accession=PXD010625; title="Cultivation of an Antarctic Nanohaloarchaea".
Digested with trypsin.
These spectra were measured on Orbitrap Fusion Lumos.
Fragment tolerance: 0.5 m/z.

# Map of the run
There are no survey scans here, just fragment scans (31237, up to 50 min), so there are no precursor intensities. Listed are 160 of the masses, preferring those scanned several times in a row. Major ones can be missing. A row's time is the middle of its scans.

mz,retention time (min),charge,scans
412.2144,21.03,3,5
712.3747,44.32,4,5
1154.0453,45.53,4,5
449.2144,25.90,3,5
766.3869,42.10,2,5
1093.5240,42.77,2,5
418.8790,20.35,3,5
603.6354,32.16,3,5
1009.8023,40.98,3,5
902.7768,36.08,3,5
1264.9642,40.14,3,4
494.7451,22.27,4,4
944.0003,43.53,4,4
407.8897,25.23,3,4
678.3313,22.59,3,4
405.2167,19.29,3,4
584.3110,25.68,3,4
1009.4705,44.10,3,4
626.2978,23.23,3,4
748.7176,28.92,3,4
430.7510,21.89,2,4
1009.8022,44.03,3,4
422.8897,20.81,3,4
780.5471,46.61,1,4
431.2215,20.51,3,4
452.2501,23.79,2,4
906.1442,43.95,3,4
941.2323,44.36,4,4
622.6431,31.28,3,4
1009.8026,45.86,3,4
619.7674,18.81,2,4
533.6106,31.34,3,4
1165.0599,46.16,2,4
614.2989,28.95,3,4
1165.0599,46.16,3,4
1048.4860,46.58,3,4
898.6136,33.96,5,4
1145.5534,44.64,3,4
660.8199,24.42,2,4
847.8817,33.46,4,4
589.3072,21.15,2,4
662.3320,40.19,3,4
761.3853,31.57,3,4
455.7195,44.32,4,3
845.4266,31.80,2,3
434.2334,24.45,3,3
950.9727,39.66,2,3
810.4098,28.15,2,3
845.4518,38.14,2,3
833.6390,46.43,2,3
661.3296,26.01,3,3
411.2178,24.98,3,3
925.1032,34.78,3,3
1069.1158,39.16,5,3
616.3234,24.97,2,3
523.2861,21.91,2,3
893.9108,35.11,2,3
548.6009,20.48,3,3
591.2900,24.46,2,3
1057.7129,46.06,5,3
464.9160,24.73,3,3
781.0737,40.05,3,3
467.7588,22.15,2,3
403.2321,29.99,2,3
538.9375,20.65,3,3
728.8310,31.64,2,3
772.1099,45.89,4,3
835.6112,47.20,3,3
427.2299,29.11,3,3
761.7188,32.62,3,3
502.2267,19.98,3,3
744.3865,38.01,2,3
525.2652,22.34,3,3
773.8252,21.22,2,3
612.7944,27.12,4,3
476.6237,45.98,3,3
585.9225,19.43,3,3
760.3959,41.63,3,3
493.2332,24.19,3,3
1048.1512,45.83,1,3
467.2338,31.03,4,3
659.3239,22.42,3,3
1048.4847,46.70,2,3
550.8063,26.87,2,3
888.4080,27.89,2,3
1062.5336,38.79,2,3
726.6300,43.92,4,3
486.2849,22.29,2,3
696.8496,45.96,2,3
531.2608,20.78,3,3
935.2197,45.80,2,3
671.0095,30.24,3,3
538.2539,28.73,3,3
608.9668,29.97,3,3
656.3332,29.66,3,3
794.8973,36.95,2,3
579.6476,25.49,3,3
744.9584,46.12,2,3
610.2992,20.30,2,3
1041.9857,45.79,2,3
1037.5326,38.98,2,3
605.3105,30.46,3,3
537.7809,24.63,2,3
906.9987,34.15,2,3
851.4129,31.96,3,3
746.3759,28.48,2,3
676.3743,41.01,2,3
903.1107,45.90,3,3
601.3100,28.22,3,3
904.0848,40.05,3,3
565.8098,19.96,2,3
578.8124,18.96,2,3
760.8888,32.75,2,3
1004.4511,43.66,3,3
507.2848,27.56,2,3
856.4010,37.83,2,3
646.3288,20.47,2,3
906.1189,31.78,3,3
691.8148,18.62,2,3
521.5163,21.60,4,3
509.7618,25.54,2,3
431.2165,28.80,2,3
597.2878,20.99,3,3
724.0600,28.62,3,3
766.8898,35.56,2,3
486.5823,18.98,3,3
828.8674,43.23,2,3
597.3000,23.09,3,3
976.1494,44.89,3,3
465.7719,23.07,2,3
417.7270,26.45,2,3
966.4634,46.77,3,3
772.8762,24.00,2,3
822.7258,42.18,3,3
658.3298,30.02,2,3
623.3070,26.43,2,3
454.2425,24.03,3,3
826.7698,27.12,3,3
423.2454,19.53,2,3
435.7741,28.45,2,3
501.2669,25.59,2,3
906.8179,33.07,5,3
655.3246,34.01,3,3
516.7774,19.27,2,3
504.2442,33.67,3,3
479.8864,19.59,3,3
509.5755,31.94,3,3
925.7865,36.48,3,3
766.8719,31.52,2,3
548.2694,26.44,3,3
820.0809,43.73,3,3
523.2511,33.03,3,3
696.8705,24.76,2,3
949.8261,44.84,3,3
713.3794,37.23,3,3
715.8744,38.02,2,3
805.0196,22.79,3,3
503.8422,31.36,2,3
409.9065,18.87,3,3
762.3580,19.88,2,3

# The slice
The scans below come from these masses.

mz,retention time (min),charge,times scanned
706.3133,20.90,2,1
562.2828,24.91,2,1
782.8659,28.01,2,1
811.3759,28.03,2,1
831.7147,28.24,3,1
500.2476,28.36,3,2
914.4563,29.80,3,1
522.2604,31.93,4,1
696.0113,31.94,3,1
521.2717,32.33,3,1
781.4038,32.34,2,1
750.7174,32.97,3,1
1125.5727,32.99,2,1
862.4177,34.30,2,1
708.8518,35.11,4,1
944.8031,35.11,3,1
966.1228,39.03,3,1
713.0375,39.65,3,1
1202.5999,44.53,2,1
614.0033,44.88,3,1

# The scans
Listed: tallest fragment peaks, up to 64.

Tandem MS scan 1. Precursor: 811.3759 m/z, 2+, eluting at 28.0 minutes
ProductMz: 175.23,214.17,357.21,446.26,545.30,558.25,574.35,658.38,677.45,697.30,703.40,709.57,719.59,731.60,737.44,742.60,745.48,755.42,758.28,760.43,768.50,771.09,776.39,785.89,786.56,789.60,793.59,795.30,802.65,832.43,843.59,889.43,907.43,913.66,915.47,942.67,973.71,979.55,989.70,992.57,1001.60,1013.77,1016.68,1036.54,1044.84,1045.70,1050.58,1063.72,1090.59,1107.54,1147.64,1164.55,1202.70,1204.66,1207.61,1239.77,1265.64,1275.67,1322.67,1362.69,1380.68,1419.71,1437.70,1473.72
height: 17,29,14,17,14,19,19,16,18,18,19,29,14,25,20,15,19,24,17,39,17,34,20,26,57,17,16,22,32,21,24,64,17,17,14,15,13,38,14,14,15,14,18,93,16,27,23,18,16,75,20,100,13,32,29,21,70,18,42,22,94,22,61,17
Ranking:
1. AIDGTGAFEE[Carbamidomethyl]QGVDR - uncertain
2. AIDGTGAFE[Carbamidomethyl]EQGVDR - outside chance
Matched peaks for the leading candidate:
175.23  y1
446.26  y4
574.35  y5
760.43  y6
889.43  y7
1036.54  y8
1107.54  y9
1164.55  y10
1265.64  y11
1322.67  y12
1437.70  y13
719.59  y13^2
357.21  b4
1419.71  y13-18 or a14
802.65  prec-18^2

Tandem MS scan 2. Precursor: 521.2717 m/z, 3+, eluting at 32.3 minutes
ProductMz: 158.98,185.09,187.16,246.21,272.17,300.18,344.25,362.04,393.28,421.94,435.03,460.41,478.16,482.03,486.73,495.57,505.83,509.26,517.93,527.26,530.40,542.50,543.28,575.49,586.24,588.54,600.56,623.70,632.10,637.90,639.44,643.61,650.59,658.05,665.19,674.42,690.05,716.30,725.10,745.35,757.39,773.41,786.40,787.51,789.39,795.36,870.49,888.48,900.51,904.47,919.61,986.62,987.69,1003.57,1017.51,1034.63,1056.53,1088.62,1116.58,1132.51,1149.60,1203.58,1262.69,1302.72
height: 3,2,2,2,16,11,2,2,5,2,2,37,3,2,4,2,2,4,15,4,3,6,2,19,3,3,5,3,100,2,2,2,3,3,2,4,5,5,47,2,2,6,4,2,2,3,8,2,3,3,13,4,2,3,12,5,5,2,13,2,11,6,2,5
Ranking:
1. IWIDDPSRADFVK - secure
Matched peaks:
246.21  y2
393.28  y3
919.61  y8
460.41  y8^2
1034.63  y9
517.93  y9^2
1149.60  y10
575.49  y10^2
1262.69  y11
632.10  y11^2
725.10  y12^2
300.18  b2
1017.51  y9-17
272.17  a2

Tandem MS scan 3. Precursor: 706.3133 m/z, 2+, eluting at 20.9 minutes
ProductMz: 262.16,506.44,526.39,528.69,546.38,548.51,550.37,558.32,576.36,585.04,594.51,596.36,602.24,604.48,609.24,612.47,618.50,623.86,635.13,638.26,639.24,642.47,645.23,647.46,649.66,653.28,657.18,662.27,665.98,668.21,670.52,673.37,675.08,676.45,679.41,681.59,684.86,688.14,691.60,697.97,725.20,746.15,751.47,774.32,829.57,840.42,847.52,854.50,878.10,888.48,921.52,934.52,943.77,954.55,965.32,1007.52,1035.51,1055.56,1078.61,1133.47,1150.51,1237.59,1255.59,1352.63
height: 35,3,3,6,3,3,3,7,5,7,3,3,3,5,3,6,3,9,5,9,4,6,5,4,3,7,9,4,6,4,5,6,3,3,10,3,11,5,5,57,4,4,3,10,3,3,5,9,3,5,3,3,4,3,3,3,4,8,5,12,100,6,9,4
Ranking:
1. RGGSAESEGGFDSR - secure
Matched peaks:
262.16  y2
638.26  y6
854.50  y8
1255.59  y13
558.32  b6
645.23  b7
774.32  b8
888.48  b10
1035.51  b11
1150.51  b12
1133.47  b12-17
1007.52  a11
639.24  y6 M+1

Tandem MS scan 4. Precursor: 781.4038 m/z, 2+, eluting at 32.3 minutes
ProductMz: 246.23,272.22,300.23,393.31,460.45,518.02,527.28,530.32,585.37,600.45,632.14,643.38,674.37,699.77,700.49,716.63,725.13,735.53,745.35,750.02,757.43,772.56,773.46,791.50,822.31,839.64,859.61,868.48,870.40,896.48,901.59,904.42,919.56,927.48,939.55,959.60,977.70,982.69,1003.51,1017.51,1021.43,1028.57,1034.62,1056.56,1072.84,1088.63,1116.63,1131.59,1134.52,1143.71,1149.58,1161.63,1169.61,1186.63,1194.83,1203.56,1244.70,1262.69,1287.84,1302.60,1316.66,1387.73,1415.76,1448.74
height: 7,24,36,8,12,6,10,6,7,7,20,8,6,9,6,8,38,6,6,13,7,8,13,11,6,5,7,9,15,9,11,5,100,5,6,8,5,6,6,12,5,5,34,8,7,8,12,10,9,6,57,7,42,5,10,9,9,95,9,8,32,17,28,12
Same neutral mass as scan 2, in a different charge state and at about the same time. The peaks in common include that scan's y8, y8^2, y9, y9^2, y10, y11, y11^2 and y12^2.
Ranking:
1. IWIDDPSRADFVK - secure
Matched peaks:
246.23  y2
393.31  y3
735.53  y6
919.56  y8
460.45  y8^2
1034.62  y9
518.02  y9^2
1149.58  y10
1262.69  y11
632.14  y11^2
1448.74  y12
725.13  y12^2
300.23  b2
643.38  b5
1169.61  b10
585.37  b10^2
1316.66  b11
1415.76  b12
901.59  y8-18
1017.51  y9-17
1131.59  y10-18
1244.70  y11-18
272.22  a2
1387.73  a12
772.56  prec-18^2

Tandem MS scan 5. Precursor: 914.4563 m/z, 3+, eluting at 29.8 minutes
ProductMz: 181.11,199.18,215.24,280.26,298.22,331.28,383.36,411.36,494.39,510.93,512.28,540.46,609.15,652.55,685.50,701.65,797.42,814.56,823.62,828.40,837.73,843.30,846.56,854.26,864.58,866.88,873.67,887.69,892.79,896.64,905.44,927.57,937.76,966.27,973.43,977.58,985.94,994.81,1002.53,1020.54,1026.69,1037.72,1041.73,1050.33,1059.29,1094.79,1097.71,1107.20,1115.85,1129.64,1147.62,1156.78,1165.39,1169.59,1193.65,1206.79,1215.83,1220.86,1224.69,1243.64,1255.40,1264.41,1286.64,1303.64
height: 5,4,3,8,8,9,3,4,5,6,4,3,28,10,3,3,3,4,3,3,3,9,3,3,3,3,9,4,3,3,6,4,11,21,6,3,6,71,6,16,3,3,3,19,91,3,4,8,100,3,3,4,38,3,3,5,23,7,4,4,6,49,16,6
Ranking:
1. LTPTVIEGGGATNQVPADC[Carbamidomethyl]EITADRR - secure
Matched peaks:
331.28  y2
1020.54  y8
1303.64  y11
652.55  y11^2
873.67  y15^2
937.76  y17^2
966.27  y18^2
994.81  y19^2
1059.29  y20^2
1115.85  y21^2
1165.39  y22^2
1215.83  y23^2
1264.41  y24^2
843.30  y24^3
215.24  b2
512.28  b5
1097.71  b12
1002.53  y8-18
1286.64  y11-17
494.39  b5-18
1193.65  b13-18
1050.33  y20-18^2 or y20-17^2

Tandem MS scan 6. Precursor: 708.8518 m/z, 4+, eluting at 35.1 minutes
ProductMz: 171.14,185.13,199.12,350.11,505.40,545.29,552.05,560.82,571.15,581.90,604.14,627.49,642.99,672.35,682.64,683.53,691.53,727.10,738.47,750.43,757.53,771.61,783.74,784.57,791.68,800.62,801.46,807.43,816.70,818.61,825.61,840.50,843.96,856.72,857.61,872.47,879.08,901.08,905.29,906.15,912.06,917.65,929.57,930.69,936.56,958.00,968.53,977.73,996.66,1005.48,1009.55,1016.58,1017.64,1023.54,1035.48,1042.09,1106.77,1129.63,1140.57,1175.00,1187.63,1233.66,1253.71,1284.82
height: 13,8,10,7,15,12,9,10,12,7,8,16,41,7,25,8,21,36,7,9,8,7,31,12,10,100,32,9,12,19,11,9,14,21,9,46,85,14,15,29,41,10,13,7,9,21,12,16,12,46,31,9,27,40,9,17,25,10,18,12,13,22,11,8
Ranking:
1. VVDAVHEEGSPIFAQLMHAGAQAQGNR - secure
Matched peaks:
545.29  y5
801.46  y8
872.47  y9
1009.55  y10
505.40  y10^2
1140.57  y11
1253.71  y12
727.10  y14^2
800.62  y15^2
604.14  y17^3
977.73  y19^2
1042.09  y20^2
1106.77  y21^2
1175.00  y22^2
783.74  y22^3
840.50  y24^3
879.08  y25^3
912.06  y26^3
199.12  b2
750.43  b7
936.56  b9
1023.54  b10
560.82  b11^2
1233.66  b12
1016.58  b19^2
968.53  y19-18^2
1005.48  b10-18
171.14  a2

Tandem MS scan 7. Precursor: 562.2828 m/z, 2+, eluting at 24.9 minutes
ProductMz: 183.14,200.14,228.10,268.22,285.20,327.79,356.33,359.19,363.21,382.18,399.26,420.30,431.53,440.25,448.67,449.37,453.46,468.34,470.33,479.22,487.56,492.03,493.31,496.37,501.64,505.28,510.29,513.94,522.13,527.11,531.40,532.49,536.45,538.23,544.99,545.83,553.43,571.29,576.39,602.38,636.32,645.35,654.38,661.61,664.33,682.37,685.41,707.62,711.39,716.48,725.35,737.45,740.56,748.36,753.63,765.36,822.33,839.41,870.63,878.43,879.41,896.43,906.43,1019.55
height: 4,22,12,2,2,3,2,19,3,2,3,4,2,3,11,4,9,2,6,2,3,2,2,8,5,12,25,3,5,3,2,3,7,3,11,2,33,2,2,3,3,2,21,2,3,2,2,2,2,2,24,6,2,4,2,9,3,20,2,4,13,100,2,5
Ranking:
1. NLGNATGHPSR - secure
Matched peaks:
359.19  y3
654.38  y6
327.79  y6^2
725.35  y7
363.21  y7^2
839.41  y8
420.30  y8^2
896.43  y9
448.67  y9^2
505.28  y10^2
228.10  b2
285.20  b3
399.26  b4
470.33  b5
571.29  b6
765.36  b8
479.22  y4-17
636.32  y6-18
822.33  y8-17
878.43  y9-18
879.41  y9-17
382.18  b4-17
748.36  b8-17
200.14  a2

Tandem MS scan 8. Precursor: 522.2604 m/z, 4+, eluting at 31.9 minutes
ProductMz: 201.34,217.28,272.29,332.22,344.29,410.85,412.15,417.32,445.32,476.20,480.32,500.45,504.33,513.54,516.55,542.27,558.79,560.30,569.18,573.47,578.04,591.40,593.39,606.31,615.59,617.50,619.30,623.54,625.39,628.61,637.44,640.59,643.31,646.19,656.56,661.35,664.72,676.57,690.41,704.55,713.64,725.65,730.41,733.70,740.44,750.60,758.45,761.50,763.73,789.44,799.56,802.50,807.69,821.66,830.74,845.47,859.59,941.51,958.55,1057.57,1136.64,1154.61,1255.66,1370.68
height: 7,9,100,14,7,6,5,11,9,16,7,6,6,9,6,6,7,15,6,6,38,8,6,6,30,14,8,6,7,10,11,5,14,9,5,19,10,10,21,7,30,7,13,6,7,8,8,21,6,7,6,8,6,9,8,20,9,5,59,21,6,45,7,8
Ranking:
1. TDDLDTPVLDNHLHLDPR - secure
Matched peaks:
272.29  y2
500.45  y4
637.44  y5
750.60  y6
558.79  y9^2
615.59  y10^2
713.64  y12^2
476.20  y12^3
821.66  y14^2
217.28  b2
332.22  b3
445.32  b4
560.30  b5
661.35  b6
758.45  b7
725.65  b13^2
704.55  y12-18^2
542.27  b5-18
643.31  b6-18
740.44  b7-18
591.40  b11-18^2
417.32  a4
730.41  a7

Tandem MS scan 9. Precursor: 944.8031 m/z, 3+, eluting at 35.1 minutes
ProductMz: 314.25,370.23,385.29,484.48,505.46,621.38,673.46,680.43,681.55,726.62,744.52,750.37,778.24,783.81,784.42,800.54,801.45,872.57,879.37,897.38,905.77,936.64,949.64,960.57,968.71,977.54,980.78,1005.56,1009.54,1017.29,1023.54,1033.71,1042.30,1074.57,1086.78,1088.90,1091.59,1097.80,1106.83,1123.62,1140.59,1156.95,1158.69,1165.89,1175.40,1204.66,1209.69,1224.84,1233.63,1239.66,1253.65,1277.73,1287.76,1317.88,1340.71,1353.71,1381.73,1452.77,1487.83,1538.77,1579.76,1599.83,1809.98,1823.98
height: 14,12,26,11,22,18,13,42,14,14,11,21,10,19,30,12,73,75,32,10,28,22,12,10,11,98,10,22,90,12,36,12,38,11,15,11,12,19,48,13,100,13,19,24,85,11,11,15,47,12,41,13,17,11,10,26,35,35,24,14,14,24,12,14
The same neutral mass as scan 6, at another charge and at about the same time. Shared peaks include that scan's y11, y12, y15^2, y19^2, y20^2, y21^2, y22^2 and y22^3.
Ranking:
1. VVDAVHEEGSPIFAQLMHAGAQAQGNR - secure
Matched peaks:
673.46  y6
744.52  y7
801.45  y8
872.57  y9
1009.54  y10
505.46  y10^2
1140.59  y11
1253.65  y12
1381.73  y13
1452.77  y14
1599.83  y15
800.54  y15^2
1809.98  y17
905.77  y17^2
977.54  y19^2
1042.30  y20^2
1106.83  y21^2
1175.40  y22^2
783.81  y22^3
1224.84  y23^2
1317.88  y25^2
314.25  b3
385.29  b4
621.38  b6
750.37  b7
879.37  b8
936.64  b9
1023.54  b10
1233.63  b12
726.62  b14^2
1579.76  b15
1823.98  b17
784.42  y8-17
1123.62  y11-17
968.71  y19-18^2
1097.80  y21-18^2
1005.56  b10-18

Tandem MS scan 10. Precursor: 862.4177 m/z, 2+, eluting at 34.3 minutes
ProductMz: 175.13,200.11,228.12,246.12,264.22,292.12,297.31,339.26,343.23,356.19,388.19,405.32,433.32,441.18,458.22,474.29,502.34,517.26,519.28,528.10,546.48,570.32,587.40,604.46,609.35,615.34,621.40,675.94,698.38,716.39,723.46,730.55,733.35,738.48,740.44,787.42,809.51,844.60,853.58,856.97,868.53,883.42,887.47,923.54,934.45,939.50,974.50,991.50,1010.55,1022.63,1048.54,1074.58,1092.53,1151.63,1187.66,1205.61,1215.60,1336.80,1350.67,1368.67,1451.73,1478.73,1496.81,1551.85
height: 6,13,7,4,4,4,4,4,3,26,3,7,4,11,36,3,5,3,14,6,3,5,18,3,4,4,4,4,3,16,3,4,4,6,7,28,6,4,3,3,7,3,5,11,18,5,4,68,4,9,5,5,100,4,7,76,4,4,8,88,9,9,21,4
Ranking:
1. NLQYLTGFAEEPGER - secure
Matched peaks:
175.13  y1
458.22  y4
587.40  y5
787.42  y7
934.45  y8
991.50  y9
1092.53  y10
1205.61  y11
1368.67  y12
1496.81  y13
228.12  b2
356.19  b3
519.28  b4
733.35  b6
343.23  y3-18
441.18  y4-17
570.32  y5-17
698.38  y6-18
974.50  y9-17
1074.58  y10-18
1187.66  y11-18
1350.67  y12-18
1478.73  y13-18
339.26  b3-17
502.34  b4-17
615.34  b5-17
200.11  a2
604.46  a5
716.39  y6 or b6-17
853.58  prec-18^2

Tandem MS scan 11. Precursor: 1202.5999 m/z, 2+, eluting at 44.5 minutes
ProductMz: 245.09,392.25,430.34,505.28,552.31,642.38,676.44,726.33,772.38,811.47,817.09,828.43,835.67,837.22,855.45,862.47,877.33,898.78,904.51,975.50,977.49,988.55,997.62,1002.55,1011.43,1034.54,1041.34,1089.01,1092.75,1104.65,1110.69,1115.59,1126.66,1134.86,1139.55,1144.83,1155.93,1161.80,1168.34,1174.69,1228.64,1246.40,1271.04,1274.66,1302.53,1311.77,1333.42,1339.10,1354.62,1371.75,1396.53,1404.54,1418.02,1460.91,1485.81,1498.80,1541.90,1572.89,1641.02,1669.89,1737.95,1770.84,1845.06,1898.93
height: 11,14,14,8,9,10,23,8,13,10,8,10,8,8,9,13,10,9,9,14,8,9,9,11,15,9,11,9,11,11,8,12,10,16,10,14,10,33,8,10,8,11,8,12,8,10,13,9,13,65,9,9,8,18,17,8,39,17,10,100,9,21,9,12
Ranking:
1. MLFLETPSNPLGEIADMDALAR - secure
Matched peaks:
430.34  y4
676.44  y6
862.47  y8
975.50  y9
1104.65  y10
1161.80  y11
1274.66  y12
1371.75  y13
1485.81  y14
1572.89  y15
1669.89  y16
835.67  y16^2
1770.84  y17
245.09  b2
392.25  b3
505.28  b4

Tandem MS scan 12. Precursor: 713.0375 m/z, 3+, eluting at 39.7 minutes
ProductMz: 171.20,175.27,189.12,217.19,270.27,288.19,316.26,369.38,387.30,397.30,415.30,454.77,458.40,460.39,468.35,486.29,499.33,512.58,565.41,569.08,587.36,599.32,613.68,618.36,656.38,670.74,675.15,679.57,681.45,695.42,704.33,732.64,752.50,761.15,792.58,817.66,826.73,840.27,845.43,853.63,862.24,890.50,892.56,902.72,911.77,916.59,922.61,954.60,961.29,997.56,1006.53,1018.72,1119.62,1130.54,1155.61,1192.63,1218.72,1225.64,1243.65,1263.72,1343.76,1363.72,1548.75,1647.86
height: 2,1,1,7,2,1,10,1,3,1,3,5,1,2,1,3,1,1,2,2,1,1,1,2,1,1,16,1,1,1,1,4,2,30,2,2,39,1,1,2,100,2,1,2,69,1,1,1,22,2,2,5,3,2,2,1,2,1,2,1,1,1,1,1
Ranking:
1. TDVVAMGDLVLDRYETALR - secure
Matched peaks:
752.50  y6
454.77  y7^2
569.08  y9^2
675.15  y11^2
732.64  y12^2
761.15  y13^2
826.73  y14^2
862.24  y15^2
911.77  y16^2
961.29  y17^2
1018.72  y18^2
217.19  b2
316.26  b3
415.30  b4
486.29  b5
1119.62  y9-17
387.30  a4

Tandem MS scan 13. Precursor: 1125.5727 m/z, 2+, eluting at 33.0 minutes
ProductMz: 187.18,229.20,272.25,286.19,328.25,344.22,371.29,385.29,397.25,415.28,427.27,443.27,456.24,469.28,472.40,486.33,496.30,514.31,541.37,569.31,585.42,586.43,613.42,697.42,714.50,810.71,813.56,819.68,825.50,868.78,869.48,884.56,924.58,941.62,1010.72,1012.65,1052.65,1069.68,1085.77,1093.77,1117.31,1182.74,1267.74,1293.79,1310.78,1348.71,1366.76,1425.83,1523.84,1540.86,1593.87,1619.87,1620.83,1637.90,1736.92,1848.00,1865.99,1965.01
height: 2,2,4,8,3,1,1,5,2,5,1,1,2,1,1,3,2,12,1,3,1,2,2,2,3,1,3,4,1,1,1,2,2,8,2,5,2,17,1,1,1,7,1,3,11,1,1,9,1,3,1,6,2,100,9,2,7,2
Ranking:
1. DAVVEVPDDQLGAGAVQNTVPR - secure
Matched peaks:
272.25  y2
371.29  y3
472.40  y4
586.43  y5
714.50  y6
813.56  y7
884.56  y8
941.62  y9
1012.65  y10
1069.68  y11
1182.74  y12
1310.78  y13
1425.83  y14
1540.86  y15
1637.90  y16
819.68  y16^2
1736.92  y17
1865.99  y18
187.18  b2
286.19  b3
385.29  b4
514.31  b5
613.42  b6
825.50  b8
1366.76  b14
569.31  y5-17
1293.79  y13-17
1619.87  y16-18
1848.00  y18-18
496.30  b5-18
1348.71  b14-18
486.33  a5

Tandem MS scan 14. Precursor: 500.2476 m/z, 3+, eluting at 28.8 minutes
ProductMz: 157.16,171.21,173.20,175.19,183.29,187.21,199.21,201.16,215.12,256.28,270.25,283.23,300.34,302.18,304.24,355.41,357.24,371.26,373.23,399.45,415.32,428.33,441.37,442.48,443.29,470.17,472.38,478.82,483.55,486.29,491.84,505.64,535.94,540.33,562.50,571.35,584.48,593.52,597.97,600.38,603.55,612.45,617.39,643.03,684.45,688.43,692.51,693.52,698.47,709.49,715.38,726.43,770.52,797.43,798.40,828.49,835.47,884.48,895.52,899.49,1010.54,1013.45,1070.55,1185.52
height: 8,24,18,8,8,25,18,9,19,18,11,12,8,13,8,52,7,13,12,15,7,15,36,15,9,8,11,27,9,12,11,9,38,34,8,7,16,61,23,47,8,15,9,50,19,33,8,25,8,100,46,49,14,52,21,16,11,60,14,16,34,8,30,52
Ranking:
1. LTVDGESAWVHER - secure
Matched peaks:
175.19  y1
304.24  y2
441.37  y3
540.33  y4
726.43  y5
797.43  y6
399.45  y6^2
884.48  y7
1013.45  y8
1070.55  y9
535.94  y9^2
1185.52  y10
593.52  y10^2
643.03  y11^2
693.52  y12^2
215.12  b2
486.29  b5
157.16  y1-18
584.48  y10-18^2
187.21  a2
684.45  y12-18^2 or b7-18
442.48  y3 M+1
798.40  y6 M+1

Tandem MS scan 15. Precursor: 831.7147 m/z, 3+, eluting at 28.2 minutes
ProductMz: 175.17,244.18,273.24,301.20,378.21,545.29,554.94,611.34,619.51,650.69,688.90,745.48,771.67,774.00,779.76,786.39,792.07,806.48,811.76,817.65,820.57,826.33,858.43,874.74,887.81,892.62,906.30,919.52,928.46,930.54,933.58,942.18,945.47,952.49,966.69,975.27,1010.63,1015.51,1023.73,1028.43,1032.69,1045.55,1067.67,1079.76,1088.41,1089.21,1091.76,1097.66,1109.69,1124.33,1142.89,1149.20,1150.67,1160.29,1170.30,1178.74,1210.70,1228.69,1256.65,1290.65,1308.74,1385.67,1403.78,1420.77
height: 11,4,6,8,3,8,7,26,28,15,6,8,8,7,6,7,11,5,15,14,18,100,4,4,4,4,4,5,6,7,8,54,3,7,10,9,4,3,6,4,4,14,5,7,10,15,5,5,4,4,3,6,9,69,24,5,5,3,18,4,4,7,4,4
Ranking:
1. HYEDLAERIEEREPDGTYDR - probable
Matched peaks:
175.17  y1
611.34  y5
952.49  y8
554.94  y9^2
619.51  y10^2
975.27  y16^2
650.69  y16^3
1032.69  y17^2
1178.74  y19^2
301.20  b2
545.29  b4
858.43  b7
1256.65  b10
1385.67  b11
771.67  b12^2
942.18  b15^2
1160.29  b19^2
806.48  y7-17
1109.69  b9-18
1088.41  y18-18^2 or y18-17^2

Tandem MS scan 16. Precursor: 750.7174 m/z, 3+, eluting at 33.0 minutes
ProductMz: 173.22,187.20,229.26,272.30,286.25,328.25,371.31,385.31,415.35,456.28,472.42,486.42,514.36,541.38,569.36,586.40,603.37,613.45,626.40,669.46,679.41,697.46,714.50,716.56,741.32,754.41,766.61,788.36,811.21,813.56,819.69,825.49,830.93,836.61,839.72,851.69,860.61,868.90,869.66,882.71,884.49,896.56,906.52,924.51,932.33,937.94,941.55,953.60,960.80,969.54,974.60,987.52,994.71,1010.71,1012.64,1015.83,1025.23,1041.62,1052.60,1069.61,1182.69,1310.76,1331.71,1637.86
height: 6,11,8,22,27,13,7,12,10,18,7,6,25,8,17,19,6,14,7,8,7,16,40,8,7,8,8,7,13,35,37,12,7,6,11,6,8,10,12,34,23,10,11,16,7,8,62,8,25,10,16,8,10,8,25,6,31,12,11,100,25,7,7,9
Same neutral mass as scan 13, in a different charge state and at about the same time. Recurring here: scan 13's y8, y9, y10, y11, y12, y13, y16 and y16^2.
Ranking:
1. DAVVEVPDDQLGAGAVQNTVPR - secure
Matched peaks:
272.30  y2
371.31  y3
472.42  y4
586.40  y5
714.50  y6
813.56  y7
884.49  y8
941.55  y9
1012.64  y10
1069.61  y11
1182.69  y12
1310.76  y13
1637.86  y16
819.69  y16^2
868.90  y17^2
187.20  b2
286.25  b3
385.31  b4
514.36  b5
613.45  b6
825.49  b8
569.36  y5-17
697.46  y6-17
994.71  y10-18
1052.60  y11-17
486.42  a5
924.51  y18-18^2 or y9-17

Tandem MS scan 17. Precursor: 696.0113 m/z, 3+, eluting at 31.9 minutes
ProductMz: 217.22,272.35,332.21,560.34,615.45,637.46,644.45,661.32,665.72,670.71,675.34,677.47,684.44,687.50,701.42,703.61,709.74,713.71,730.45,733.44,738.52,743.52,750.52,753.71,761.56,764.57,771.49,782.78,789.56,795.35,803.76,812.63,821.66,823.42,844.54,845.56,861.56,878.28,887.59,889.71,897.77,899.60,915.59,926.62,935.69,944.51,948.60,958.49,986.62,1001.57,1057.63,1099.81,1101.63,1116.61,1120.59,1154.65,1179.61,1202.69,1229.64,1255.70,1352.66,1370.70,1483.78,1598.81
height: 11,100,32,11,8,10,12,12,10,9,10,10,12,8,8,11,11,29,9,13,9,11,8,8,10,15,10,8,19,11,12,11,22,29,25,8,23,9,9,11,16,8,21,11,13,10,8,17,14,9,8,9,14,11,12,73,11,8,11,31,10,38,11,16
The same neutral mass as scan 8, at another charge and at about the same time. Shared peaks include that scan's b5, b6, y2, y5, y6, y10^2, y12^2 and y14^2.
Ranking:
1. TDDLDTPVLDNHLHLDPR - secure
Matched peaks:
272.35  y2
637.46  y5
750.52  y6
887.59  y7
1001.57  y8
1116.61  y9
1229.64  y10
615.45  y10^2
713.71  y12^2
821.66  y14^2
878.28  y15^2
935.69  y16^2
217.22  b2
332.21  b3
560.34  b5
661.32  b6
733.44  y6-17
812.63  y14-18^2
926.62  y16-18^2
1057.63  a10

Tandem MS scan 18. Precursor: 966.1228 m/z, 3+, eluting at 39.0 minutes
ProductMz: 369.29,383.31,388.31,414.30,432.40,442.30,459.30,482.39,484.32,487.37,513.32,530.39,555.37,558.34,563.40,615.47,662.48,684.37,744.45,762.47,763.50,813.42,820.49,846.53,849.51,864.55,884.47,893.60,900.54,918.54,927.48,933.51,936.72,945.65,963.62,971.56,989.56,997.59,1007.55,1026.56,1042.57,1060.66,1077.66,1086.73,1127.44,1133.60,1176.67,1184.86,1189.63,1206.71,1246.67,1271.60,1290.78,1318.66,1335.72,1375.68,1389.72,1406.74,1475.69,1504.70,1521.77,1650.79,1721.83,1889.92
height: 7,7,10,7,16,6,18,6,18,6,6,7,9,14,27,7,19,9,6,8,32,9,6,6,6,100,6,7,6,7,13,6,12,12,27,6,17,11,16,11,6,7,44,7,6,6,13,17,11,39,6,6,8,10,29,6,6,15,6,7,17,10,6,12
Ranking:
1. AGGMAAVGFSSAPAAEDAEENVTTVMSAVR - secure
Matched peaks:
432.40  y4
563.40  y5
662.48  y6
763.50  y7
864.55  y8
963.62  y9
482.39  y9^2
1077.66  y10
1206.71  y11
1335.72  y12
1406.74  y13
1521.77  y14
1650.79  y15
1721.83  y16
1889.92  y18
1290.78  y26^2
388.31  b5
459.30  b6
558.34  b7
615.47  b8
762.47  b9
849.51  b10
1007.55  b12
1246.67  b15
1375.68  b16
414.30  y4-18
846.53  y8-18
1060.66  y10-17
1189.63  y11-17
1318.66  y12-17
1389.72  y13-17
1504.70  y14-17
936.72  y18-18^2
442.30  b6-17
744.45  b9-18
918.54  b11-18
989.56  b12-18
1086.73  b13-18
945.65  y18^2 or y9-18

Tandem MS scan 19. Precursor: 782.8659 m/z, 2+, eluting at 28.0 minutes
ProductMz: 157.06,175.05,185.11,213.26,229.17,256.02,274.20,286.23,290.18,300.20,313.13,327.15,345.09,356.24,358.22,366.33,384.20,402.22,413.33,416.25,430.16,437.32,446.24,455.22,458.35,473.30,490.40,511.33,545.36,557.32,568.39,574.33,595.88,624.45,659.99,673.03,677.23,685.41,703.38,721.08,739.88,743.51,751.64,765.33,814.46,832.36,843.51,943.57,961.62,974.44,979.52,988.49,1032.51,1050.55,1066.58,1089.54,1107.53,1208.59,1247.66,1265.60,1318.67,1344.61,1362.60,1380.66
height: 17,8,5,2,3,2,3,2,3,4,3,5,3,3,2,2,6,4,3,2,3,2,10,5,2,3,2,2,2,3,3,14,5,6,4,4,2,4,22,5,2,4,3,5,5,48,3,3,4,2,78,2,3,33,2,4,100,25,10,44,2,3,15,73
Ranking:
1. AIDGTGAFEEQGVDR - secure
Matched peaks:
175.05  y1
290.18  y2
446.24  y4
574.33  y5
703.38  y6
832.36  y7
979.52  y8
490.40  y8^2
1050.55  y9
1107.53  y10
1208.59  y11
1265.60  y12
1380.66  y13
185.11  b2
300.20  b3
458.35  b5
557.32  y5-17
685.41  y6-18
814.46  y7-18
1032.51  y9-18
1089.54  y10-18
568.39  b7-18
430.16  a5
157.06  a2 or y1-18
1247.66  a13 or y12-18
1362.60  y13-18 or a14

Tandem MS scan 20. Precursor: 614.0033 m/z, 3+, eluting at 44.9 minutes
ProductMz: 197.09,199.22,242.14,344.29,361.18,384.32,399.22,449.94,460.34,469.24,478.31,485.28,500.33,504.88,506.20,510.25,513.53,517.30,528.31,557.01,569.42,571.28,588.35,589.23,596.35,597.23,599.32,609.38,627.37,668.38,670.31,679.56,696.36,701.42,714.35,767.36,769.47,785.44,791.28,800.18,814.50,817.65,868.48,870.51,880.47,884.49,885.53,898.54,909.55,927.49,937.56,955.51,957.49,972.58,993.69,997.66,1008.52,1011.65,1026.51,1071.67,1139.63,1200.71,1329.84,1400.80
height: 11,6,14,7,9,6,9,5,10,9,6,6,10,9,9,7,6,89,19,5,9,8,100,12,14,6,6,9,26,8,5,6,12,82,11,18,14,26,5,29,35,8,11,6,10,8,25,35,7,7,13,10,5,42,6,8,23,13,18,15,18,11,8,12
Ranking:
1. AAVPTAEEVSALLAGVWR - secure
Matched peaks:
361.18  y2
460.34  y3
517.30  y4
588.35  y5
701.42  y6
814.50  y7
885.53  y8
972.58  y9
1071.67  y10
1200.71  y11
1329.84  y12
1400.80  y13
800.18  y15^2
242.14  b3
769.47  b8
868.48  b9
955.51  b10
1026.51  b11
1139.63  b12
344.29  y2-17
500.33  y4-17
571.28  y5-17
469.24  b10-18^2
1008.52  b11-18
504.88  b11-18^2
589.23  y5 M+1

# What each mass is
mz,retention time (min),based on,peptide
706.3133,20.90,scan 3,RGGSAESEGGFDSR
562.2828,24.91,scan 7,NLGNATGHPSR
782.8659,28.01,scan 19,AIDGTGAFEEQGVDR
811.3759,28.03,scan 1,AIDGTGAFEE[Carbamidomethyl]QGVDR (uncertain)
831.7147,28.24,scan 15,HYEDLAERIEEREPDGTYDR
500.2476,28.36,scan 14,LTVDGESAWVHER
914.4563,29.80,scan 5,LTPTVIEGGGATNQVPADC[Carbamidomethyl]EITADRR
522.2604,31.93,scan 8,TDDLDTPVLDNHLHLDPR
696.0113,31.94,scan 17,TDDLDTPVLDNHLHLDPR
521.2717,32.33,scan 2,IWIDDPSRADFVK
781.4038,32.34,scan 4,IWIDDPSRADFVK
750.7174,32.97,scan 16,DAVVEVPDDQLGAGAVQNTVPR
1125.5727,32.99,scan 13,DAVVEVPDDQLGAGAVQNTVPR
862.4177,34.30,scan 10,NLQYLTGFAEEPGER
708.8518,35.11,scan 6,VVDAVHEEGSPIFAQLMHAGAQAQGNR
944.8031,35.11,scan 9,VVDAVHEEGSPIFAQLMHAGAQAQGNR
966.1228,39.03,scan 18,AGGMAAVGFSSAPAAEDAEENVTTVMSAVR
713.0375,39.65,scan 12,TDVVAMGDLVLDRYETALR
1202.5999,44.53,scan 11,MLFLETPSNPLGEIADMDALAR
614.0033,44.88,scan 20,AAVPTAEEVSALLAGVWR